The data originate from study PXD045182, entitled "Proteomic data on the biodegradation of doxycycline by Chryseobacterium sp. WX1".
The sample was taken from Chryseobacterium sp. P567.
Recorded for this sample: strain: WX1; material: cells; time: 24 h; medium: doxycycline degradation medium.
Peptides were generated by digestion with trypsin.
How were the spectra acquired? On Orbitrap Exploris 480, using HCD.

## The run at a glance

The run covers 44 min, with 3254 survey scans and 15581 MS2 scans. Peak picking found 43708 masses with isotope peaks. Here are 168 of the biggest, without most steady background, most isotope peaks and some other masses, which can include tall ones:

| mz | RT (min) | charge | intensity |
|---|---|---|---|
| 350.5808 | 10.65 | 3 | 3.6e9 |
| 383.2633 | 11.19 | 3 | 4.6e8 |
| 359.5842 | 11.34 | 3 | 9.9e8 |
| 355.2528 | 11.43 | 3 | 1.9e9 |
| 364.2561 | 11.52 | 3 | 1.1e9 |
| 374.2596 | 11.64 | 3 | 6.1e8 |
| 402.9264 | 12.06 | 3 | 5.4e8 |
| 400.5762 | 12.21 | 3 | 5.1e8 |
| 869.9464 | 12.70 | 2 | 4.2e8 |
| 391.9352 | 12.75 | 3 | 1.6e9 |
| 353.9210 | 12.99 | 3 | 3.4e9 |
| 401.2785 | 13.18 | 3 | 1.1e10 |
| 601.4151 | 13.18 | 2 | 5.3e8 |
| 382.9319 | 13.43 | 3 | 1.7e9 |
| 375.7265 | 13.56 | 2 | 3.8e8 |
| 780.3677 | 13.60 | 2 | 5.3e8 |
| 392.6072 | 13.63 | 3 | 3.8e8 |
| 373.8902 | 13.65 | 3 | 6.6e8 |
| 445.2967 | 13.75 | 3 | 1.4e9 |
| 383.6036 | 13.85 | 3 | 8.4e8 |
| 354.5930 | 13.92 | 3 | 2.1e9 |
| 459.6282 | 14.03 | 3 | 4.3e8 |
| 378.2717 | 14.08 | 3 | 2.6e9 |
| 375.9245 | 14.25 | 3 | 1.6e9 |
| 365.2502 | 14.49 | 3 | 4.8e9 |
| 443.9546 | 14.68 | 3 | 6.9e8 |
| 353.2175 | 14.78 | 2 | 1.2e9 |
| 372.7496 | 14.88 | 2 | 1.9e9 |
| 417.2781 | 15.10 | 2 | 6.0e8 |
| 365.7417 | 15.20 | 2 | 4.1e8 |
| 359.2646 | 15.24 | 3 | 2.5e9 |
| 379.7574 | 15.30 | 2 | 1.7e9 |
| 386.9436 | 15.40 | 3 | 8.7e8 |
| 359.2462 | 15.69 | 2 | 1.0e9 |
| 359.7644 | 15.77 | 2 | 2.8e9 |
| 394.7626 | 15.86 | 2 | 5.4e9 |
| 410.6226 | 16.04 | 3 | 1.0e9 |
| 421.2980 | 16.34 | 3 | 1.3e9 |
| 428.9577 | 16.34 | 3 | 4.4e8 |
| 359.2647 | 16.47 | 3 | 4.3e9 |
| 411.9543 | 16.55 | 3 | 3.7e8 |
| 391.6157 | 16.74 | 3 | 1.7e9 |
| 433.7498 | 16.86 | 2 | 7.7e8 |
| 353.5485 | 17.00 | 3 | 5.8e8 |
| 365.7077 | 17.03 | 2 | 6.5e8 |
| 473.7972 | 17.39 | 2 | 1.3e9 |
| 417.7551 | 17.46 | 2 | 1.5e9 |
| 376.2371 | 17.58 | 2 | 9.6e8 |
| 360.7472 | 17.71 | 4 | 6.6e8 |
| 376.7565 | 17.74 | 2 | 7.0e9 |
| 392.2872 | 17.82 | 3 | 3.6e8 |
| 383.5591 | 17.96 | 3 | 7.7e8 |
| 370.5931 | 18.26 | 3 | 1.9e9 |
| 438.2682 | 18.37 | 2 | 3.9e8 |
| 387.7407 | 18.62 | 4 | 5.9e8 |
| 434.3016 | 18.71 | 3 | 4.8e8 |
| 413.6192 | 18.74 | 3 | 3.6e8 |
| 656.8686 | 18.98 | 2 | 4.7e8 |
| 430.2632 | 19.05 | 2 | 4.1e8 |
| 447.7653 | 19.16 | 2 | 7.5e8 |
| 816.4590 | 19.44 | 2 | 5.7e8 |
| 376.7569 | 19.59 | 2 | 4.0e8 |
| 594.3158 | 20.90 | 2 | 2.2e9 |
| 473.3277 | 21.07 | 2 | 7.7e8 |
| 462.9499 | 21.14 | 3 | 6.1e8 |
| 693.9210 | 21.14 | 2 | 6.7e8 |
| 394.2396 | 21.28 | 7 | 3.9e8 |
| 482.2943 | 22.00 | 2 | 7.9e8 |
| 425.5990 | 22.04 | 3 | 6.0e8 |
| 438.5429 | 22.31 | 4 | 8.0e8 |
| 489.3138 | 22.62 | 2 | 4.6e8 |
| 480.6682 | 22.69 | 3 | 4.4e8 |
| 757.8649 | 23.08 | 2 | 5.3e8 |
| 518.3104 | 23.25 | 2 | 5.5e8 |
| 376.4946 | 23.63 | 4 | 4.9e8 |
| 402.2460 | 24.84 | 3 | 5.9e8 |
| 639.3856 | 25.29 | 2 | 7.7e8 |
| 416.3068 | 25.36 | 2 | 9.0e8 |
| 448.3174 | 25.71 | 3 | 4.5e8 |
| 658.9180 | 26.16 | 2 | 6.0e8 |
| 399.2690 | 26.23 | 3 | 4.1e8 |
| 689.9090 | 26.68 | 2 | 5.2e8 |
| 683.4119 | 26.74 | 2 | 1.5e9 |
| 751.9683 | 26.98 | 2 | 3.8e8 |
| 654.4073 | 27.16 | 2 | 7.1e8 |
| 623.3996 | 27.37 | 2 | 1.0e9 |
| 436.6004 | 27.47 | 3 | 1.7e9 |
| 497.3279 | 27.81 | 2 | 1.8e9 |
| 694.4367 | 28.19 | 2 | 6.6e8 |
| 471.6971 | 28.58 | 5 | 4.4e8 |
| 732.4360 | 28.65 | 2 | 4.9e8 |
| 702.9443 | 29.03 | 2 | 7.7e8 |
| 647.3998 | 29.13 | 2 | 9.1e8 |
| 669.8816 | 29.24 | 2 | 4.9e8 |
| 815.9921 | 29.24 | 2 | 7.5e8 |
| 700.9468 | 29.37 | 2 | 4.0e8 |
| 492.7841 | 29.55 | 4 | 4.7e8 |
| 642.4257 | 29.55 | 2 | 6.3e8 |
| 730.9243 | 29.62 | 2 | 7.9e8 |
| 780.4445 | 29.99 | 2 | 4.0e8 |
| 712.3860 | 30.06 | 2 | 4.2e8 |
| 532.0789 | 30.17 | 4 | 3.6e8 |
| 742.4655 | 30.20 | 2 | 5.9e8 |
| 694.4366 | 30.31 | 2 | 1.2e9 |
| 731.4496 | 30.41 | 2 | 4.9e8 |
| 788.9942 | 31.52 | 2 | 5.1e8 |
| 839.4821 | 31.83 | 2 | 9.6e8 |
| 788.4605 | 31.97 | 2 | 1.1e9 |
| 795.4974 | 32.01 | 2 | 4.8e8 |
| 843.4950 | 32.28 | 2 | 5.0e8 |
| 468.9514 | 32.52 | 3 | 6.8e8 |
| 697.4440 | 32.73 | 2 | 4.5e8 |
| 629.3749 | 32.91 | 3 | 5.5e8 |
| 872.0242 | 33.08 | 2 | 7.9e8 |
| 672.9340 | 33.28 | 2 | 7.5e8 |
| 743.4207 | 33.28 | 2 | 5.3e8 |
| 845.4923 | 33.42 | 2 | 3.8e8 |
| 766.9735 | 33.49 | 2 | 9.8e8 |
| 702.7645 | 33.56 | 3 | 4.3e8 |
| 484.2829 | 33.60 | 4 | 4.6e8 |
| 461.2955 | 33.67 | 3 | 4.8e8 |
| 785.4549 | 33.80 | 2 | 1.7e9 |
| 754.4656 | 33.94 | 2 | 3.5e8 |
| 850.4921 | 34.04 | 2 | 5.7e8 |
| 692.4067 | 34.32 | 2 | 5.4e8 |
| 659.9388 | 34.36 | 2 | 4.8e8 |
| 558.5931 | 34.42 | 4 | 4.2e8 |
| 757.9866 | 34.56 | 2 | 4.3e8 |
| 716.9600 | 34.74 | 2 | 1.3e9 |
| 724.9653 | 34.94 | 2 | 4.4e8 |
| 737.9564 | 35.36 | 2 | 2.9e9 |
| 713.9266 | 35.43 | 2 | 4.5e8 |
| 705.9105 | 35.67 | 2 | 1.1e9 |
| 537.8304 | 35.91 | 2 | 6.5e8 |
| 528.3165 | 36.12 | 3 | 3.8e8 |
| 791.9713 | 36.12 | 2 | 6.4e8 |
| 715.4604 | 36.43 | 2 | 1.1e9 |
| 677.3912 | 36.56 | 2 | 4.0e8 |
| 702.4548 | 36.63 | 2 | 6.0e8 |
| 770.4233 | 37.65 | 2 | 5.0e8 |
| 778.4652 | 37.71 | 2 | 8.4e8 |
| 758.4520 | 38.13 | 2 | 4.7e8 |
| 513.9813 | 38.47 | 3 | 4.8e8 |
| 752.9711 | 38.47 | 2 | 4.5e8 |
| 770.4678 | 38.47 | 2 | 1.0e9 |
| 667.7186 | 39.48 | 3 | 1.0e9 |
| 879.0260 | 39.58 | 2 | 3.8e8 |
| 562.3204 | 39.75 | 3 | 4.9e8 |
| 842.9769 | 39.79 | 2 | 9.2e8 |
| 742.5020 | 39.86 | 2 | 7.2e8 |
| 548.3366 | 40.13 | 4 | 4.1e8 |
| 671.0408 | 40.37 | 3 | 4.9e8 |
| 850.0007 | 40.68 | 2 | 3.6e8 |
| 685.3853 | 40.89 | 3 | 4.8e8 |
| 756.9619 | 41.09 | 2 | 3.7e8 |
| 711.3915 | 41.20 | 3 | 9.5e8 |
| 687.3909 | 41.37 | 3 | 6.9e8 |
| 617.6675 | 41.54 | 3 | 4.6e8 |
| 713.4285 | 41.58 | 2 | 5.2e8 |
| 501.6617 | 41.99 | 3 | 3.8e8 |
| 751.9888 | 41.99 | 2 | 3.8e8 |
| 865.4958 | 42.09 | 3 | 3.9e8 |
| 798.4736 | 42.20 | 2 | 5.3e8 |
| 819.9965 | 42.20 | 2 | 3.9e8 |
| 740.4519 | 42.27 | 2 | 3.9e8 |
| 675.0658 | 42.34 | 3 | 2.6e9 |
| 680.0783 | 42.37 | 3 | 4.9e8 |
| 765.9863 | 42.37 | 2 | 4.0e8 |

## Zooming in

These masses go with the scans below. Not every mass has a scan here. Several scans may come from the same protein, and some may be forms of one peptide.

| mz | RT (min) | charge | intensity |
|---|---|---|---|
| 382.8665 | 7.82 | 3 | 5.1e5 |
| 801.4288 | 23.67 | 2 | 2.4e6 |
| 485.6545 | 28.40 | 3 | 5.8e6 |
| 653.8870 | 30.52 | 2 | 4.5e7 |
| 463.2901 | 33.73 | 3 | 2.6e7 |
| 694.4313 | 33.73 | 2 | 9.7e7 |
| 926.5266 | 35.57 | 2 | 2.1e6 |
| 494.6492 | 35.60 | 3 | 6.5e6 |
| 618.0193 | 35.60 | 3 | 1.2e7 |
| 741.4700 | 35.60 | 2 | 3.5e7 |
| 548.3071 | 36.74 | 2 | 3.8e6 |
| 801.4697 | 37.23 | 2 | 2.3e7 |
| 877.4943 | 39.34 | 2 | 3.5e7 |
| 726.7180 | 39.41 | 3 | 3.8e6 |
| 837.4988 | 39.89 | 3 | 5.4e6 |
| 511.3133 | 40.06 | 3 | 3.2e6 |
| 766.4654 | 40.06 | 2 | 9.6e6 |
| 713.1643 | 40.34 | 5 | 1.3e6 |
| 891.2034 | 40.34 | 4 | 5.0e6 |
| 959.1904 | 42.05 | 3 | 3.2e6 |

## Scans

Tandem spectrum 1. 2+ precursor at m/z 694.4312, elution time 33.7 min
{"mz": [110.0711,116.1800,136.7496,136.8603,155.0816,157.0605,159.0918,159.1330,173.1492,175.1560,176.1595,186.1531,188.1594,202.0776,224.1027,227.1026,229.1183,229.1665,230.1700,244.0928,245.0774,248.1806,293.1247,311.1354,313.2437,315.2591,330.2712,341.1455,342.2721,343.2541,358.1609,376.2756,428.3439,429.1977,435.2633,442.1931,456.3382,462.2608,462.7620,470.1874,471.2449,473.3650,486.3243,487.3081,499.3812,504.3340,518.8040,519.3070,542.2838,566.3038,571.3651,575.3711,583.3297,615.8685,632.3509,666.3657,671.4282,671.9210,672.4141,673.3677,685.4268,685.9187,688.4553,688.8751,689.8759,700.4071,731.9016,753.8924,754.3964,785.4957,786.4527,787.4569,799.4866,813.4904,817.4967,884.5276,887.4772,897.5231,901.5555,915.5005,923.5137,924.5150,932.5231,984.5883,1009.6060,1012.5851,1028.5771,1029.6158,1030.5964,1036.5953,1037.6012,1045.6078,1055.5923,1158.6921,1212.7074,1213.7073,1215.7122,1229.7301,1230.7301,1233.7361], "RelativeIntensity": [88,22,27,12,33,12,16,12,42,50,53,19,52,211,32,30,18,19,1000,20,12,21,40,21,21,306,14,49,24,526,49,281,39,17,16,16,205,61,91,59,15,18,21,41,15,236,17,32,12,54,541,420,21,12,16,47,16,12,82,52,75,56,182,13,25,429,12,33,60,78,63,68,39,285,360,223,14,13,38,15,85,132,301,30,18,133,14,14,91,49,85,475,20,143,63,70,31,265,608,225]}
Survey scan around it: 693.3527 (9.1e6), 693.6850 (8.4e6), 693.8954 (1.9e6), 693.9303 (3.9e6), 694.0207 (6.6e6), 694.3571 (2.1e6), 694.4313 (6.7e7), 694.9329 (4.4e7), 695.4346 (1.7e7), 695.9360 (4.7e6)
Peak labels: y1 376.2756, y2 504.3340, y3 575.3711, y4 688.4553, y5 817.4967, y6 932.5231, y7 1045.6078, b1 343.2541, b2 456.3382, b3 571.3651, b4 700.4071, b5 813.4904, b6 884.5276, b7 1012.5851, y2-H2O 486.3243, y2-NH3 487.3081, y4-NH3 671.4282, y5-H2O 799.4866, y6-NH3 915.5005, y7-NH3 1028.5771, a1 315.2591, a2 428.3439, a4 672.4141, a5 785.4957, a7 984.5883, p-H2O++ 685.4268, p-NH3++ 685.9187, int ID 229.1183, int DE 245.0774, int IDE 358.1609, int DEIA 429.1977, int IDEI 471.2449, tag ion 230.1700
Top hit: (+229.16)-IIDEIAQK(+229.16), secure, 98%

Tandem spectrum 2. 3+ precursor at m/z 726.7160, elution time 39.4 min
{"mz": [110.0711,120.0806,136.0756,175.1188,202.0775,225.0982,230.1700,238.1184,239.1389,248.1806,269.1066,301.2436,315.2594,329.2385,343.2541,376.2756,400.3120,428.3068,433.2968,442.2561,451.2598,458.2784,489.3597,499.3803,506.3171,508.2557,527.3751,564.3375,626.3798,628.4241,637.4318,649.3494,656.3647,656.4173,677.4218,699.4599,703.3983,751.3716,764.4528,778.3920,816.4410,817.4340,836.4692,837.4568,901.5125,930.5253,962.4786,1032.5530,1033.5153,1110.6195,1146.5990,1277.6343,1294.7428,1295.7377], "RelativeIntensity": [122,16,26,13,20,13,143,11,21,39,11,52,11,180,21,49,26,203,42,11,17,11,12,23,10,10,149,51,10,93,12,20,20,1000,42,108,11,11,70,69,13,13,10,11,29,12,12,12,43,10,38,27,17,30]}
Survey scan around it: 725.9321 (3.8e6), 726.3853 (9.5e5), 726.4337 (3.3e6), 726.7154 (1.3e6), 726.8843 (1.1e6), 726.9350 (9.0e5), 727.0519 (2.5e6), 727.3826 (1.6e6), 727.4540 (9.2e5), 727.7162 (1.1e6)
Peak labels: y1 376.2756, y2 433.2968, y3 564.3375, y4 677.4218, y5 764.4528, y6 901.5125, y6++ 451.2598, y7 1032.5530, b4 649.3494, b5 778.3920, b7 962.4786, b8 1033.5153, b9 1146.5990, b10 1277.6343, b12++ 751.3716, y6-H2O++ 442.2561, immonium H 110.0711, immonium F 120.0806, tag ion 230.1700
Top hit: (+229.16)-FSGQEPSALMHSLMGK(+229.16), probable, 90%

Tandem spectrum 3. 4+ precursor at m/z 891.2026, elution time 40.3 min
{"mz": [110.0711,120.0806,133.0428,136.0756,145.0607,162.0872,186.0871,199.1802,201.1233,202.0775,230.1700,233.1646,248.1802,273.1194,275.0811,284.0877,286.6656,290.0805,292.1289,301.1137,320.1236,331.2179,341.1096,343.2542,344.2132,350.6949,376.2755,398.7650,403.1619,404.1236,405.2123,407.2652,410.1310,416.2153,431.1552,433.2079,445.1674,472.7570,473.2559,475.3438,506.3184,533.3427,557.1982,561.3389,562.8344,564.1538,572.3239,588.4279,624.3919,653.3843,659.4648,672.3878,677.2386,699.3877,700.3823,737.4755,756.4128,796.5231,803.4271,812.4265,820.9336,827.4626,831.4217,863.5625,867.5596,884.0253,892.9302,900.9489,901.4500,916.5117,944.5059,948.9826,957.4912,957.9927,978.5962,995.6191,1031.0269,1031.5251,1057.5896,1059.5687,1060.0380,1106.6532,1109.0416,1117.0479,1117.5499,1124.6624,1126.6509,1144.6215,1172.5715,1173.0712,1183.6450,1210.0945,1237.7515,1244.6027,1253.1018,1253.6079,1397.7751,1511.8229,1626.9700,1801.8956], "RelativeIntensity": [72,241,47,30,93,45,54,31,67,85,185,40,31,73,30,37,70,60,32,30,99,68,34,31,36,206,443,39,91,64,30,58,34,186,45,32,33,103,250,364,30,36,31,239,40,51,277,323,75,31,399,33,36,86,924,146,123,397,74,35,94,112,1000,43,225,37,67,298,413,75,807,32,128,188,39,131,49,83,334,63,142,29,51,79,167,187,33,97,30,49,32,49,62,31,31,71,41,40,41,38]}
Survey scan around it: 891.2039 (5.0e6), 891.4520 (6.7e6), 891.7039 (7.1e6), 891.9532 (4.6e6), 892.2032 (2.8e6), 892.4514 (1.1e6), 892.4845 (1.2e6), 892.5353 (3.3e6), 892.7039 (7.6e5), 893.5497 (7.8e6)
Peak labels: y1 376.2755, y2 475.3438, y3 588.4279, y4 659.4648, y5 796.5231, y5++ 398.7650, y6 867.5596, y7 995.6191, y8 1124.6624, y8++ 562.8344, y9 1237.7515, y10 1397.7751, y10++ 699.3877, y11 1511.8229, y11++ 756.4128, y12++ 820.9336, y13++ 900.9489, y14++ 957.4912, y15++ 1031.0269, y17++ 1117.0479, y20++ 1253.1018, b1 344.2132, b2 473.2559, b3 572.3239, b4 700.3823, b5 831.4217, b6 944.5059, b7 1057.5896, b8 1144.6215, y7-NH3 978.5962, y8-H2O 1106.6532, y12-NH3++ 812.4265, y14-NH3++ 948.9826, y18-NH3++ 1172.5715, y20-NH3++ 1244.6027, a4 672.3878, a5 803.4271, a6 916.5117, int SG 145.0607, int GQ 186.0871, int IS 201.1233, int SGQ 273.1194, int NC(+57.02) 275.0811, int C(+57.02)E 290.0805, int GQN(+0.98) 301.1137, int N(+0.98)GF 320.1236, int IC(+57.02)E 403.1619, int C(+57.02)EN 404.1236, int N(+0.98)GFI 433.2079, int C(+57.02)ENC(+57.02) 564.1538, immonium H 110.0711, immonium F 120.0806, immonium C(cam) 133.0428, tag ion 230.1700, y13++ M+1 901.4500, y14++ M+1 957.9927, y15++ M+1 1031.5251, y17++ M+1 1117.5499, y18-NH3++ M+1 1173.0712, y20++ M+1 1253.6079
Top hit: (+229.16)-NEVQMLISGQN(+0.98)GFIC(+57.02)ENC(+57.02)IEQAHAIVK(+229.16), probable, 90%

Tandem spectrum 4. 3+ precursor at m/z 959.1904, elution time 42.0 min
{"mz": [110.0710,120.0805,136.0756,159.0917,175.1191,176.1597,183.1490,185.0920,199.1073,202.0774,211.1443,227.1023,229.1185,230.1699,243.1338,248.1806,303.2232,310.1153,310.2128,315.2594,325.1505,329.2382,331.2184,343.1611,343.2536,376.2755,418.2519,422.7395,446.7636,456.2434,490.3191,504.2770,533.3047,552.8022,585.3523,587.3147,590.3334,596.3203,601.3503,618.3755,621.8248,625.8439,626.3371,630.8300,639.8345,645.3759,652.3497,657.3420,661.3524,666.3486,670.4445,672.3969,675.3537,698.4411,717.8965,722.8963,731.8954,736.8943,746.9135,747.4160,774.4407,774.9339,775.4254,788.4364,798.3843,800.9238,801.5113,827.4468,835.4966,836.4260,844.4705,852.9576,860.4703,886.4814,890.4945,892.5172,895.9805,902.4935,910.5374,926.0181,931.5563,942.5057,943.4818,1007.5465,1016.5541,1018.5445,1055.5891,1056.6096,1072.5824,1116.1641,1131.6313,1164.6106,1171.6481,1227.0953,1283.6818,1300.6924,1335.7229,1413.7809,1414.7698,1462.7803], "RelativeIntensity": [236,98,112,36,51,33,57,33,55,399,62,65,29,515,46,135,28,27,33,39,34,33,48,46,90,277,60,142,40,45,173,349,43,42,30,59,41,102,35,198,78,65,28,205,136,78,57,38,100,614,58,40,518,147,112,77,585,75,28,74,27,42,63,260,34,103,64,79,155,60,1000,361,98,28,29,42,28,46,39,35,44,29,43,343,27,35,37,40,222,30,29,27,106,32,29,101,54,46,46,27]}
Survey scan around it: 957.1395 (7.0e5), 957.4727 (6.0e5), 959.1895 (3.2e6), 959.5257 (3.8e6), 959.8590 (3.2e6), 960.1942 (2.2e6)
Peak labels: y1 376.2755, y2 490.3191, y3 618.3755, y4 747.4160, y5 844.4705, y5++ 422.7395, y7 1072.5824, y8 1171.6481, y9 1300.6924, y10 1413.7809, y14++ 886.4814, b1 343.2536, b4 585.3523, b5 698.4411, b6 835.4966, b6++ 418.2519, b7 892.5172, b7++ 446.7636, b8 1007.5465, b8++ 504.2770, b9++ 552.8022, b10++ 596.3203, b11++ 639.8345, b12++ 675.3537, b13 1462.7803, b13++ 731.8954, b14++ 788.4364, b15++ 852.9576, b16++ 902.4935, b18++ 1016.5541, y3-NH3 601.3503, y5-NH3 827.4468, b10-H2O++ 587.3147, b11-H2O++ 630.8300, b12-H2O++ 666.3486, b13-H2O++ 722.8963, a1 315.2594, a5 670.4445, int PS 185.0920, int PE-CO 199.1073, int PE 227.1023, int EV 229.1185, int LE 243.1338, int HGD 310.1153, int PSSA 343.1611, int PSSAL 456.2434, immonium H 110.0710, tag ion 230.1699
Top hit: (+229.16)-IGQGLHGDPSSALLEVLDPEQNK(+229.16), secure, 99%

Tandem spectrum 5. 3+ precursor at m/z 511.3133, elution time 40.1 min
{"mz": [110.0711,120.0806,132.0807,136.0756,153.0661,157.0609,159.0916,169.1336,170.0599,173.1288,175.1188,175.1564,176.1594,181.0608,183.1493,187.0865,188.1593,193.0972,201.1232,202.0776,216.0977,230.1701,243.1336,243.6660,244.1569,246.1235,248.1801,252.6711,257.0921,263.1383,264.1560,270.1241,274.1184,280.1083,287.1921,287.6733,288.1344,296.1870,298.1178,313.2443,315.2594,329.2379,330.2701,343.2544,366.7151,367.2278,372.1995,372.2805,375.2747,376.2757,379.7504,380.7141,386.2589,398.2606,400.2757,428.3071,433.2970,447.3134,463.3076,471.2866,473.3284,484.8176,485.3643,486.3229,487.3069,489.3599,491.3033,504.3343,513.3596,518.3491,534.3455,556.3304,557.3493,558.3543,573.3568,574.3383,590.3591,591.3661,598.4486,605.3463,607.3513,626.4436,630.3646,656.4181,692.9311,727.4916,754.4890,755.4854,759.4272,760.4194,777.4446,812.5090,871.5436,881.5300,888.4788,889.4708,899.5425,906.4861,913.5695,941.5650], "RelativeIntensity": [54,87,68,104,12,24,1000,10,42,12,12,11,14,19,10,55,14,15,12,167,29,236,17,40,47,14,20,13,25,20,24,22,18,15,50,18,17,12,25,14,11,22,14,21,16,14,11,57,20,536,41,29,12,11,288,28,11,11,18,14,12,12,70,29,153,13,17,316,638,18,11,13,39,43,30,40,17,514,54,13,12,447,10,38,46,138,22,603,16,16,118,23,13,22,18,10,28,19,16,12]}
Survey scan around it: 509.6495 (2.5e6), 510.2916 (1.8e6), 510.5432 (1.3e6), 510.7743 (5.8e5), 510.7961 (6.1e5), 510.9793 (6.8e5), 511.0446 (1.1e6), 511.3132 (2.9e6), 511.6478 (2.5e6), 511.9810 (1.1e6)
Peak labels: y1 376.2757, y2 504.3343, y2++ 252.6711, y3 591.3661, y3++ 296.1870, y4 777.4446, y5 906.4861, b1 287.1921, b2 400.2757, b3 513.3596, b4 626.4436, b5 755.4854, b6 941.5650, y2-H2O 486.3229, y2-NH3 487.3069, y2-NH3++ 244.1569, y3-H2O 573.3568, y3-NH3 574.3383, y3-NH3++ 287.6733, y4-NH3 760.4194, y4-NH3++ 380.7141, y5-H2O 888.4788, a2 372.2805, a3 485.3643, a4 598.4486, a5 727.4916, a6 913.5695, int SQ 216.0977, int LE 243.1336, int WS-CO 246.1235, int WS 274.1184, immonium W 159.0916, tag ion 230.1701
Top hit: (+229.16)-GLLLEWSQK(+229.16), secure, 99%

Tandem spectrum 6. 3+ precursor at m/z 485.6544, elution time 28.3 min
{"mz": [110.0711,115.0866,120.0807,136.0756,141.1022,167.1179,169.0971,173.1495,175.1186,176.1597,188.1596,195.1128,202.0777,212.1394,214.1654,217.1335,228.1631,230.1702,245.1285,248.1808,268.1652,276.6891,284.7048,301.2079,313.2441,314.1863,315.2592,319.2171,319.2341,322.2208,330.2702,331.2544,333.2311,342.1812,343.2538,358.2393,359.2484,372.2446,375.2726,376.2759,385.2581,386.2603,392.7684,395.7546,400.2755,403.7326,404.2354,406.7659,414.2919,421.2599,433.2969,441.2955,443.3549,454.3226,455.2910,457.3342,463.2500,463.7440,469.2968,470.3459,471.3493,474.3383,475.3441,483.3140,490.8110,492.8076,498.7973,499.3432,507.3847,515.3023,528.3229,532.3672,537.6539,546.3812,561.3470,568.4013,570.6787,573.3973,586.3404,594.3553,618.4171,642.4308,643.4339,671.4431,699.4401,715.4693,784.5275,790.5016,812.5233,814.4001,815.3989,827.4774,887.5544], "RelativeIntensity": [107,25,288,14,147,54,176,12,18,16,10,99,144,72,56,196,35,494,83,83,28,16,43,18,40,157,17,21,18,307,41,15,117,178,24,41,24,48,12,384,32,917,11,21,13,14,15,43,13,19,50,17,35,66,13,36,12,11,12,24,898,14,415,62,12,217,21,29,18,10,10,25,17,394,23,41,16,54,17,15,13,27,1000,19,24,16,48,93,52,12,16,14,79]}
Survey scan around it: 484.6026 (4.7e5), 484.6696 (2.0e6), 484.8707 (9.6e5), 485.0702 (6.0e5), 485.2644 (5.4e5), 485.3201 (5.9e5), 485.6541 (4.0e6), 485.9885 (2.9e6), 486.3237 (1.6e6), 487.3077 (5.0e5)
Peak labels: y1 376.2759, y2 475.3441, y3 546.3812, y4 643.4339, y4++ 322.2208, y5 790.5016, y5++ 395.7546, y6 887.5544, y7++ 492.8076, y8++ 671.4431, b2 471.3493, b3 568.4013, b3++ 284.7048, b4++ 333.2311, b5 812.5233, b5++ 406.7659, b6++ 455.2910, b7++ 490.8110, y1-NH3 359.2484, y2-H2O 457.3342, b2-NH3 454.3226, a2 443.3549, a5 784.5275, int PA-CO 141.1022, int PP-CO 167.1179, int PA 169.0971, int PP 195.1128, int PF-CO 217.1335, int PF 245.1285, int PAV 268.1652, int PPF 342.1812, int K(+229.16)PPF 699.4401, immonium F 120.0807, tag ion 230.1702
Top hit: LK(+229.16)PPFPAVK(+229.16), secure, 99%

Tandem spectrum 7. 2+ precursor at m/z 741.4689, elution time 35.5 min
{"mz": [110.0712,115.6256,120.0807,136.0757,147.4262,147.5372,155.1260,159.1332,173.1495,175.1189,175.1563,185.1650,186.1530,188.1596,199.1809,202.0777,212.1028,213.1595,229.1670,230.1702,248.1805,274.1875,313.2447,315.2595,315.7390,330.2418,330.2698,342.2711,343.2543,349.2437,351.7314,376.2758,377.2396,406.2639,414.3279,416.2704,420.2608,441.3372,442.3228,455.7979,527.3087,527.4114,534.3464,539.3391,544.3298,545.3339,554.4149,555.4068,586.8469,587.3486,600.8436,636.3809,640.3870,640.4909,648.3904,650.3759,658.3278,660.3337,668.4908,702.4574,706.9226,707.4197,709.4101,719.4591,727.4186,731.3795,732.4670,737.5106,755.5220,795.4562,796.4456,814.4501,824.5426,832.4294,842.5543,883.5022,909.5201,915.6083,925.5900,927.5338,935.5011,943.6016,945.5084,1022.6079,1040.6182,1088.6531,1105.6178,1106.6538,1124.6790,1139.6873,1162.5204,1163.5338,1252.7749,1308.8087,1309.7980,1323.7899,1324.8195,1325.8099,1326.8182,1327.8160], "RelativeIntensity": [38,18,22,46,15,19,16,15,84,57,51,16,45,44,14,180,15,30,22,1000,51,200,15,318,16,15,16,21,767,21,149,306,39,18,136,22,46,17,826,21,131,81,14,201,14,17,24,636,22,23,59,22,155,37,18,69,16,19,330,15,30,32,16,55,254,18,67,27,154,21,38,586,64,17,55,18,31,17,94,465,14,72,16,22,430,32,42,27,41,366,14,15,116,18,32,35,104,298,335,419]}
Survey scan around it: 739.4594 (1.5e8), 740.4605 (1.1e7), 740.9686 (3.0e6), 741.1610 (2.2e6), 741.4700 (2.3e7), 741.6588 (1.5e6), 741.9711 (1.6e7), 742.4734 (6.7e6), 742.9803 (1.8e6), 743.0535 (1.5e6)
Peak labels: y1 376.2758, y2 539.3391, y3 640.3870, y4 727.4186, y5 814.4501, y6 927.5338, y7 1040.6182, y8 1139.6873, b1 343.2543, b2 442.3228, b3 555.4068, b4 668.4908, b5 755.5220, b6 842.5543, b7 943.6016, y4-H2O 709.4101, y5-H2O 796.4456, y6-H2O 909.5201, y7-H2O 1022.6079, b5-H2O 737.5106, b6-H2O 824.5426, b7-H2O 925.5900, b8-H2O 1088.6531, a1 315.2595, a2 414.3279, a3 527.4114, a7 915.6083, p-H2O++ 732.4670, int VI-CO 185.1650, int VI 213.1595, immonium Y 136.0757, tag ion 230.1702
Top hit: (+229.16)-LVIISSTYK(+229.16), secure, 99%

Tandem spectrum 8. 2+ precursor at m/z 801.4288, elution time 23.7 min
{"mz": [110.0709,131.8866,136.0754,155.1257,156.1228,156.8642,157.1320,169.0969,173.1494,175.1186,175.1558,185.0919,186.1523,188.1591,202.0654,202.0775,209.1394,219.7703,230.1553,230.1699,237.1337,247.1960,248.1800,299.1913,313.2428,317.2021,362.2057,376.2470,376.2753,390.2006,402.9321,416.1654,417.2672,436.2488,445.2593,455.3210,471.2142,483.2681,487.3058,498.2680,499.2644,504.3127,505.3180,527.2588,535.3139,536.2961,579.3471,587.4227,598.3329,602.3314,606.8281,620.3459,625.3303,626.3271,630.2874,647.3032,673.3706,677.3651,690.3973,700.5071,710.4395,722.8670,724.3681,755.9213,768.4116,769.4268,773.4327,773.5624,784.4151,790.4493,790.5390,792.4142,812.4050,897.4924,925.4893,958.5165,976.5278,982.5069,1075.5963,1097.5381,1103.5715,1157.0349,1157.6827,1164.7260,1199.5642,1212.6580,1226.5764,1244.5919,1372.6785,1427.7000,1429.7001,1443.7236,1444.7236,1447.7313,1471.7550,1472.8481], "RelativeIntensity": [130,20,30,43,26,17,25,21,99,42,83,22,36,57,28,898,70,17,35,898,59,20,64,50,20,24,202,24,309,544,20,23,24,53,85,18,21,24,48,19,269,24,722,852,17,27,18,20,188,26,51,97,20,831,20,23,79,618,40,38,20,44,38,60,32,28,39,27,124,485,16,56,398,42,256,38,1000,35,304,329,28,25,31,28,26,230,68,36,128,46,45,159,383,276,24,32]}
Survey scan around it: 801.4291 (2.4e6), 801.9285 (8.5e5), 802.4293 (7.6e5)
Peak labels: y1 376.2753, y2 505.3180, y3 620.3459, y4 677.3651, y5 790.4493, y6 976.5278, y7 1075.5963, y8 1212.6580, y8++ 606.8281, b1 390.2006, b2 527.2588, b3 626.3271, b4 812.4050, b5 925.4893, b6 982.5069, b7 1097.5381, b8 1226.5764, y2-H2O 487.3058, y3-H2O 602.3314, y6-H2O 958.5165, a1 362.2057, a2 499.2644, a3 598.3329, a4 784.4151, a5 897.4924, int HV-CO 209.1394, int HV 237.1337, int HVWL 536.2961, immonium H 110.0709, tag ion 230.1699
Top hit: (+229.16)-C(+57.02)HVWLGDEK(+229.16), secure, 99%

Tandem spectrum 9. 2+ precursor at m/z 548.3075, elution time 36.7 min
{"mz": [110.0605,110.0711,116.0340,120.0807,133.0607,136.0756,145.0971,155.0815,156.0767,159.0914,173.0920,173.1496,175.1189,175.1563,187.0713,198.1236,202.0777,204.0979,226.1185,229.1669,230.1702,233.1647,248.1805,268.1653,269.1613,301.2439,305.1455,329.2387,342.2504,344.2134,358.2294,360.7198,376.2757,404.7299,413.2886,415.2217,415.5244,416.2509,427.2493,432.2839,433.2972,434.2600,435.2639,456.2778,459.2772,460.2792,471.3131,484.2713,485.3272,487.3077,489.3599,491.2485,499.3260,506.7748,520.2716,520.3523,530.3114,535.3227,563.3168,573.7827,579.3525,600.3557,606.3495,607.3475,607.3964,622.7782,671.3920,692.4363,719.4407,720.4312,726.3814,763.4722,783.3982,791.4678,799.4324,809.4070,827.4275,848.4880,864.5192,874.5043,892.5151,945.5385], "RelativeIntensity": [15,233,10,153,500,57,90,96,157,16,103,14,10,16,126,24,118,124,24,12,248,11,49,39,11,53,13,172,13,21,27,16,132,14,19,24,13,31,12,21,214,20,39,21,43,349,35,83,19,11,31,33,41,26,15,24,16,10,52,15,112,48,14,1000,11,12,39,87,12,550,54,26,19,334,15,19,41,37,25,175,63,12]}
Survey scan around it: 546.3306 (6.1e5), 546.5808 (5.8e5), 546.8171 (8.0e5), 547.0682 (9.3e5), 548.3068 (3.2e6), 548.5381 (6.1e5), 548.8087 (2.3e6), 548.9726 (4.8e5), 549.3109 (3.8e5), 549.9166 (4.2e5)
Peak labels: y1 133.0607, y2 204.0979, y3 305.1455, b1 329.2387, b2 460.2792, b3 607.3475, b4 720.4312, b5 791.4678, b6 892.5151, y1-NH3 116.0340, y2-NH3 187.0713, b6-H2O 874.5043, b7-H2O 945.5385, a1 301.2439, a2 432.2839, a3 579.3525, a4 692.4363, a5 763.4722, a6 864.5192, int AT-CO 145.0971, int AT-H2O 155.0815, int AT 173.0920, immonium F 120.0807, tag ion 230.1702
Top hit: (+229.16)-VMFIATAN, secure, 99%

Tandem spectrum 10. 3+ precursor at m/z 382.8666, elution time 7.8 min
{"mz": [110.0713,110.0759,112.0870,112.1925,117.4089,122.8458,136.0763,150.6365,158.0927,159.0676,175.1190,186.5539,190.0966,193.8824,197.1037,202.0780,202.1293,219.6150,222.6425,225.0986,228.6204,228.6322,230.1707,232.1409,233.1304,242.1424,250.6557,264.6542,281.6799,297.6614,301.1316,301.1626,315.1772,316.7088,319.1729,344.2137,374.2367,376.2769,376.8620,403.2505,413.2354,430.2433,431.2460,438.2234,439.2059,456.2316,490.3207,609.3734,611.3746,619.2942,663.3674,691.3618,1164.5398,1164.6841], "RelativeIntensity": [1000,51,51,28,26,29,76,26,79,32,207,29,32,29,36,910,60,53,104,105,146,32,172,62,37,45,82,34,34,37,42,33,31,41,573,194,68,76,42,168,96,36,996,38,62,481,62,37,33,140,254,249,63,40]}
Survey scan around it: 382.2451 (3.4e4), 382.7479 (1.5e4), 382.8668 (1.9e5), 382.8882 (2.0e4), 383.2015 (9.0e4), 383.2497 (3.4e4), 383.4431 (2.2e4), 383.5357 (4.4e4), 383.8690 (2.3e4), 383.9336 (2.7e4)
Peak labels: y1 175.1190, y2 232.1409, y3 319.1729, y4 456.2316, y4++ 228.6204, y5 619.2942, b1 344.2137, b2 431.2460, b4 691.3618, y1-NH3 158.0927, y3-H2O 301.1626, y4-H2O 438.2234, y4-NH3 439.2059, y4-H2O++ 219.6150, b2-H2O 413.2354, a2 403.2505, a4 663.3674, p-H2O+++ 376.8620, int HS-CO 197.1037, int HS 225.0986, int YH 301.1316, immonium H 110.0713, immonium R-NH3 112.0870, immonium Y 136.0763, tag ion 230.1707
Top hit: (+229.16)-NSPYHSGR, secure, 99%

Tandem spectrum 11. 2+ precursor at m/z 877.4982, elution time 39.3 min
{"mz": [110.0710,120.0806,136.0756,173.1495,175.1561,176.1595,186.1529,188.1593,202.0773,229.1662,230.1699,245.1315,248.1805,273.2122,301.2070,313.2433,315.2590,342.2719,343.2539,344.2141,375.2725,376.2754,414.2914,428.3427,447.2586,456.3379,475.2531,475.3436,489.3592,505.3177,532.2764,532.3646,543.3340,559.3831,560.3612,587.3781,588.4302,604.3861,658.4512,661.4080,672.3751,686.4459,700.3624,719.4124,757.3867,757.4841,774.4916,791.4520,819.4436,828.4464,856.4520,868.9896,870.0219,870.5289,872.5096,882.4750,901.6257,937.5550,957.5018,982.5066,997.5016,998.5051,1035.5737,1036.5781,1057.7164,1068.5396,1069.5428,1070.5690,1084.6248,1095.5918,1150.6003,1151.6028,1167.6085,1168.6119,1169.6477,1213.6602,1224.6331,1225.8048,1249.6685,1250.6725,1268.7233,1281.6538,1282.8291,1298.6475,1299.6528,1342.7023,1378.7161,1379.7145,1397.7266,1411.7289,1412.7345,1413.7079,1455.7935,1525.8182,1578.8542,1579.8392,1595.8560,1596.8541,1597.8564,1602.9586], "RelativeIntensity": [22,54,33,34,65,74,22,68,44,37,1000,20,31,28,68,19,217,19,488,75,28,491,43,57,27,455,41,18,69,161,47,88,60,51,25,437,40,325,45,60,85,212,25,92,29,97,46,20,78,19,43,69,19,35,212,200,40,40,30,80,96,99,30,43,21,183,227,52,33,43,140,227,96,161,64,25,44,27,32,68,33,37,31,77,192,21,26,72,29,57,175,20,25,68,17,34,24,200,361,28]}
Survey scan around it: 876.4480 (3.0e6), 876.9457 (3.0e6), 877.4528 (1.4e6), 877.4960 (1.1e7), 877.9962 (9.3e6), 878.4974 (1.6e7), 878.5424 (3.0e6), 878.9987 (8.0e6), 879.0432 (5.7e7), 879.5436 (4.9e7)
Peak labels: y1 376.2754, y2 505.3177, y3 604.3861, y4 719.4124, y5 882.4750, y6 997.5016, y7 1068.5396, y8 1167.6085, y9 1298.6475, y10 1411.7289, b1 343.2539, b2 456.3379, b3 587.3781, b4 686.4459, b5 757.4841, b6 872.5096, b7 1035.5737, b8 1150.6003, b9 1249.6685, b10 1378.7161, a1 315.2590, a2 428.3427, a3 559.3831, a4 658.4512, int LM 245.1315, immonium Y 136.0756, tag ion 230.1699, y6 M+1 998.5051, y7 M+1 1069.5428
Top hit: (+229.16)-LLMVADYDVEK(+229.16), secure, 99%

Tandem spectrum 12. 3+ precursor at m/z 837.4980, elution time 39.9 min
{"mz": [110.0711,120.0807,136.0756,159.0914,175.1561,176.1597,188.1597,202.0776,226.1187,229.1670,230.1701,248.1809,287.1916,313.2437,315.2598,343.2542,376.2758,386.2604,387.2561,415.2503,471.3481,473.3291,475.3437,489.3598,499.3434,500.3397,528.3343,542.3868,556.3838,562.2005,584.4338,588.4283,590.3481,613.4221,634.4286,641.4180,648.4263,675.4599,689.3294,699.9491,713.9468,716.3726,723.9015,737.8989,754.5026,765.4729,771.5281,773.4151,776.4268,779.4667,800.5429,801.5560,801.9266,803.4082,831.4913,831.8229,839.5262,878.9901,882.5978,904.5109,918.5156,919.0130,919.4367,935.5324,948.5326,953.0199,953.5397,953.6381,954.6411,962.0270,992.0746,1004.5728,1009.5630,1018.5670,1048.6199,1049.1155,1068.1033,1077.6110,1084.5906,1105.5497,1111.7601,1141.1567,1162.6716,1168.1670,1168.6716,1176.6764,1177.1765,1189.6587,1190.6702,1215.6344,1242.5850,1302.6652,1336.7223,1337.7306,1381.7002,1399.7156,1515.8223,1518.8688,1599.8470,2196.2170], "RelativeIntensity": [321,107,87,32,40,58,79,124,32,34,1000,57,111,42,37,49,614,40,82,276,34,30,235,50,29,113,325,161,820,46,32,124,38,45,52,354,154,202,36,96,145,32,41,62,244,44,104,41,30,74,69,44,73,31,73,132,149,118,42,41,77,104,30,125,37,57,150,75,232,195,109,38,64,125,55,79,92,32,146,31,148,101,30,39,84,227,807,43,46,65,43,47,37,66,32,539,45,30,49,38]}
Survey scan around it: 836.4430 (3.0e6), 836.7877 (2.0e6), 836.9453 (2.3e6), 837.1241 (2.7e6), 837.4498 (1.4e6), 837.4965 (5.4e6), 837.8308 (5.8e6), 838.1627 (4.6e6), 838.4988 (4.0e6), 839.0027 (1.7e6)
Peak labels: y1 376.2758, y2 475.3437, y3 588.4283, y4 675.4599, y7 1084.5906, y8 1215.6344, y9 1302.6652, y10 1399.7156, y11++ 878.9901, y12++ 935.5324, y13++ 992.0746, y14++ 1048.6199, b1 287.1916, b2 415.2503, b3 528.3343, b4 641.4180, b5 754.5026, b6 1111.7601, b6++ 556.3838, b8++ 648.4263, b9++ 713.9468, b10++ 779.4667, b12++ 918.5156, b13++ 962.0270, b14++ 1018.5670, b15++ 1068.1033, y10-H2O 1381.7002, b13-H2O++ 953.0199, b14-H2O++ 1009.5630, a2 387.2561, a3 500.3397, a4 613.4221, p-H2O+++ 831.4913, p-NH3+++ 831.8229, int LK(+229.16) 471.3481, int PSMMD 562.2005, int ILK(+229.16) 584.4338, immonium Y 136.0756, tag ion 230.1701, b12++ M+1 919.0130, y14++ M+1 1049.1155
Top hit: (+229.16)-GQIILK(+229.16)PSMMDYSLVK(+229.16), secure, 99%

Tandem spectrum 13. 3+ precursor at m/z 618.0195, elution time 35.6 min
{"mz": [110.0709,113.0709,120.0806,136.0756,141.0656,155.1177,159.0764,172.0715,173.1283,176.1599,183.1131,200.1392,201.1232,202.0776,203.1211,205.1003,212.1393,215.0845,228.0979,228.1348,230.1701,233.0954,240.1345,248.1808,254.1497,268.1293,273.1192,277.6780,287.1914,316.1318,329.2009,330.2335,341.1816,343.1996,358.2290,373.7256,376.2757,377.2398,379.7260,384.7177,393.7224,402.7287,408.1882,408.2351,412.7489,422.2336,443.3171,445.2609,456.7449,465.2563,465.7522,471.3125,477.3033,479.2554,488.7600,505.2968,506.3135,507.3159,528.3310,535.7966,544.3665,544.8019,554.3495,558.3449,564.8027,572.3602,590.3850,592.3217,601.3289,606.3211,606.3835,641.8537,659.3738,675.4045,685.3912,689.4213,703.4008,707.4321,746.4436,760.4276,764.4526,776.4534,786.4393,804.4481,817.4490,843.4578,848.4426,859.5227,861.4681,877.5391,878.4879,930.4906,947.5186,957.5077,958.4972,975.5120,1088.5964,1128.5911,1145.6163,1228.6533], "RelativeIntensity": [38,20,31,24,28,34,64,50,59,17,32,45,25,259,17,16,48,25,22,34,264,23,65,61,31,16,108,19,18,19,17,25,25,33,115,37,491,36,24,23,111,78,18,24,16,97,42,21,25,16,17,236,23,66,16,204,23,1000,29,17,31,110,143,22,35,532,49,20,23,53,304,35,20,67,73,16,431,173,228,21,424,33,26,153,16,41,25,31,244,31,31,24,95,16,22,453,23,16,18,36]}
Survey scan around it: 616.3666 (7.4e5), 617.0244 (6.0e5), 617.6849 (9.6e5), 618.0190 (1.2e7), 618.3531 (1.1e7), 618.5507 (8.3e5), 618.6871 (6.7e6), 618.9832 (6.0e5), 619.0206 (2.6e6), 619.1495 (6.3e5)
Peak labels: y1 376.2757, y2 507.3159, y3 606.3835, y4 707.4321, y5 764.4526, y6 877.5391, b1 287.1914, b2 358.2290, b3 471.3125, b4 572.3602, b5 703.4008, b6 804.4481, b7 861.4681, b8 975.5120, b9 1088.5964, b10 1145.6163, y4-H2O 689.4213, y5-H2O 746.4436, y5-H2O++ 373.7256, y6-H2O 859.5227, b4-H2O 554.3495, b5-H2O 685.3912, b6-H2O 786.4393, b7-H2O 843.4578, b8-H2O 957.5077, b10-NH3 1128.5911, b11-H2O 1228.6533, a2 330.2335, a3 443.3171, a4 544.3665, a5 675.4045, a6 776.4534, a8 947.5186, int TG-H2O 141.0656, int TG 159.0764, int GN 172.0715, int TV-CO 173.1283, int TV-H2O 183.1131, int NL-CO 200.1392, int TV 201.1232, int TM-CO 205.1003, int TM-H2O 215.0845, int NL 228.1348, int TM 233.0954, int TGN 273.1192, tag ion 230.1701
Top hit: (+229.16)-GALTMTGNLGTVMK(+229.16), secure, 99%

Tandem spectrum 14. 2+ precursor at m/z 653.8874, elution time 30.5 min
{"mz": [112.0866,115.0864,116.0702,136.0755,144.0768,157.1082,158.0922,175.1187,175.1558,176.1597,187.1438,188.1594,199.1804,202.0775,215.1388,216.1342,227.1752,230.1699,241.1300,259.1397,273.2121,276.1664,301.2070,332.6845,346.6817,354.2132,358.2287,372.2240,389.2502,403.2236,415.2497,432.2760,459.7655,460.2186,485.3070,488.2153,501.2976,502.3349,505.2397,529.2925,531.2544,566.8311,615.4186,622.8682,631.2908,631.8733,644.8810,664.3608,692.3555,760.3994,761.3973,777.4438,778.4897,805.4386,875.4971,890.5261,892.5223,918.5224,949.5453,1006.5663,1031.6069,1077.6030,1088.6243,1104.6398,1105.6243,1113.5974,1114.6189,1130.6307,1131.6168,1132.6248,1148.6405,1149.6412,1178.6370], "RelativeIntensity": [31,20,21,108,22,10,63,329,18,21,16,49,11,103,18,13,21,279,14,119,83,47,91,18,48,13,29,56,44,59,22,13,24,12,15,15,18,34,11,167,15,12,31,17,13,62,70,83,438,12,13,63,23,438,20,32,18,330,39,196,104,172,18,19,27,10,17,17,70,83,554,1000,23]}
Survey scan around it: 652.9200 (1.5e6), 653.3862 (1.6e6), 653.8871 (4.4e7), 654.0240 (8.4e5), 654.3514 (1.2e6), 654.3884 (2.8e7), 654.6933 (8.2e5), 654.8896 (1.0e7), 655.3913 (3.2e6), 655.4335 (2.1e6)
Peak labels: y1 175.1187, y2 276.1664, y3 389.2502, y4 502.3349, y5 615.4186, y7 892.5223, y8 949.5453, y9 1006.5663, b1 301.2070, b2 358.2287, b3 415.2497, b4 529.2925, b5 692.3555, b6 805.4386, b7 918.5224, b8 1031.6069, y1-H2O 157.1082, y1-NH3 158.0922, y2-NH3 259.1397, y3-NH3 372.2240, y4-NH3 485.3070, y7-NH3 875.4971, a1 273.2121, a4 501.2976, a5 664.3608, a6 777.4438, a7 890.5261, p-H2O++ 644.8810, int IT-CO 187.1438, int LL-CO 199.1804, int IT 215.1388, int LL 227.1752, immonium R-NH3 112.0866, immonium Y 136.0755, tag ion 230.1699
Top hit: (+229.16)-AGGNYLLITR, secure, 99%

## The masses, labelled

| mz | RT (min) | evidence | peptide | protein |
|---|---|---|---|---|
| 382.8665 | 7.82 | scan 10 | (+229.16)-NSPYHSGR | DNA ligase (ATP) (A0A411DMU9) |
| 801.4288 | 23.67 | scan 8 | (+229.16)-C(+57.02)HVWLGDEK(+229.16) | rnc |
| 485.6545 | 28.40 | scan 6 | LK(+229.16)PPFPAVK(+229.16) | nuoF |
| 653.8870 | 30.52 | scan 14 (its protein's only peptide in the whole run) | (+229.16)-AGGNYLLITR | Uncharacterized protein (A0A1Z3W4X7) (rests on one peptide) |
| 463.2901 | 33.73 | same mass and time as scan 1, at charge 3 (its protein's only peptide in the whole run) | (+229.16)-IIDEIAQK(+229.16) | dapB (rests on one peptide) |
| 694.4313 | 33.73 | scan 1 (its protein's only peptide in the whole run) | (+229.16)-IIDEIAQK(+229.16) | dapB (rests on one peptide) |
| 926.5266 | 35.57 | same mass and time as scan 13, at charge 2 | (+229.16)-GALTMTGNLGTVMK(+229.16) | lon |
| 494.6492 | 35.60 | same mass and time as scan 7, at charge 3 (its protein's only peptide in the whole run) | (+229.16)-LVIISSTYK(+229.16) | Alpha/beta hydrolase (A0A411DT76) (rests on one peptide) |
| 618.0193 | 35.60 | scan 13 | (+229.16)-GALTMTGNLGTVMK(+229.16) | lon |
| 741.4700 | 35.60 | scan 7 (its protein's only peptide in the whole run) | (+229.16)-LVIISSTYK(+229.16) | Alpha/beta hydrolase (A0A411DT76) (rests on one peptide) |
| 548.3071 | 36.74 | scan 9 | (+229.16)-VMFIATAN | lon |
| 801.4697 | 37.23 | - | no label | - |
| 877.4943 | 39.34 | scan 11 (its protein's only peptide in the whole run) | (+229.16)-LLMVADYDVEK(+229.16) | clpX (rests on one peptide) |
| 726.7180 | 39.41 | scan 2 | (+229.16)-FSGQEPSALMHSLMGK(+229.16) | DNA ligase (ATP) (A0A411DMU9) |
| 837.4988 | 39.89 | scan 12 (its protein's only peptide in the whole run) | (+229.16)-GQIILK(+229.16)PSMMDYSLVK(+229.16) | WG repeat-containing protein (A0A411DRH0) (rests on one peptide) |
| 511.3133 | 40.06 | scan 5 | (+229.16)-GLLLEWSQK(+229.16) | rnc |
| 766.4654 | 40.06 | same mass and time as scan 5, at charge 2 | (+229.16)-GLLLEWSQK(+229.16) | rnc |
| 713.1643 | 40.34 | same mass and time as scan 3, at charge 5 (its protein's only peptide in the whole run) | (+229.16)-NEVQMLISGQN(+0.98)GFIC(+57.02)ENC(+57.02)IEQAHAIVK(+229.16) | clpX (rests on one peptide) |
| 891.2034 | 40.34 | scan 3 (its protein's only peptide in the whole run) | (+229.16)-NEVQMLISGQN(+0.98)GFIC(+57.02)ENC(+57.02)IEQAHAIVK(+229.16) | clpX (rests on one peptide) |
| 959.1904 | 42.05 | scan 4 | (+229.16)-IGQGLHGDPSSALLEVLDPEQNK(+229.16) | lon |

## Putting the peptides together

- Scans 2 and 10: 2 peptides of DNA ligase (ATP) (EU348_10640, A0A411DMU9, Chryseobacterium indologenes). These scans cover residues 162-177 and 384-391 of its 526 residues.
- Scans 3 and 11: 2 peptides of ATP-dependent Clp protease ATP-binding subunit ClpX (clpX, A0A411DSL8, Chryseobacterium indologenes). These scans cover residues 14-40 and 159-169 of its 395 residues.
- Scans 4, 9 and 13: 3 peptides of Lon protease (lon, A0A411DP11, Chryseobacterium indologenes). These scans cover residues 457-479, 495-502 and 650-663 of its 801 residues.
- Scans 5 and 8: 2 peptides of Ribonuclease 3 (rnc, A0A411DI22, Chryseobacterium indologenes). These scans cover residues 178-186 and 209-217 of its 254 residues.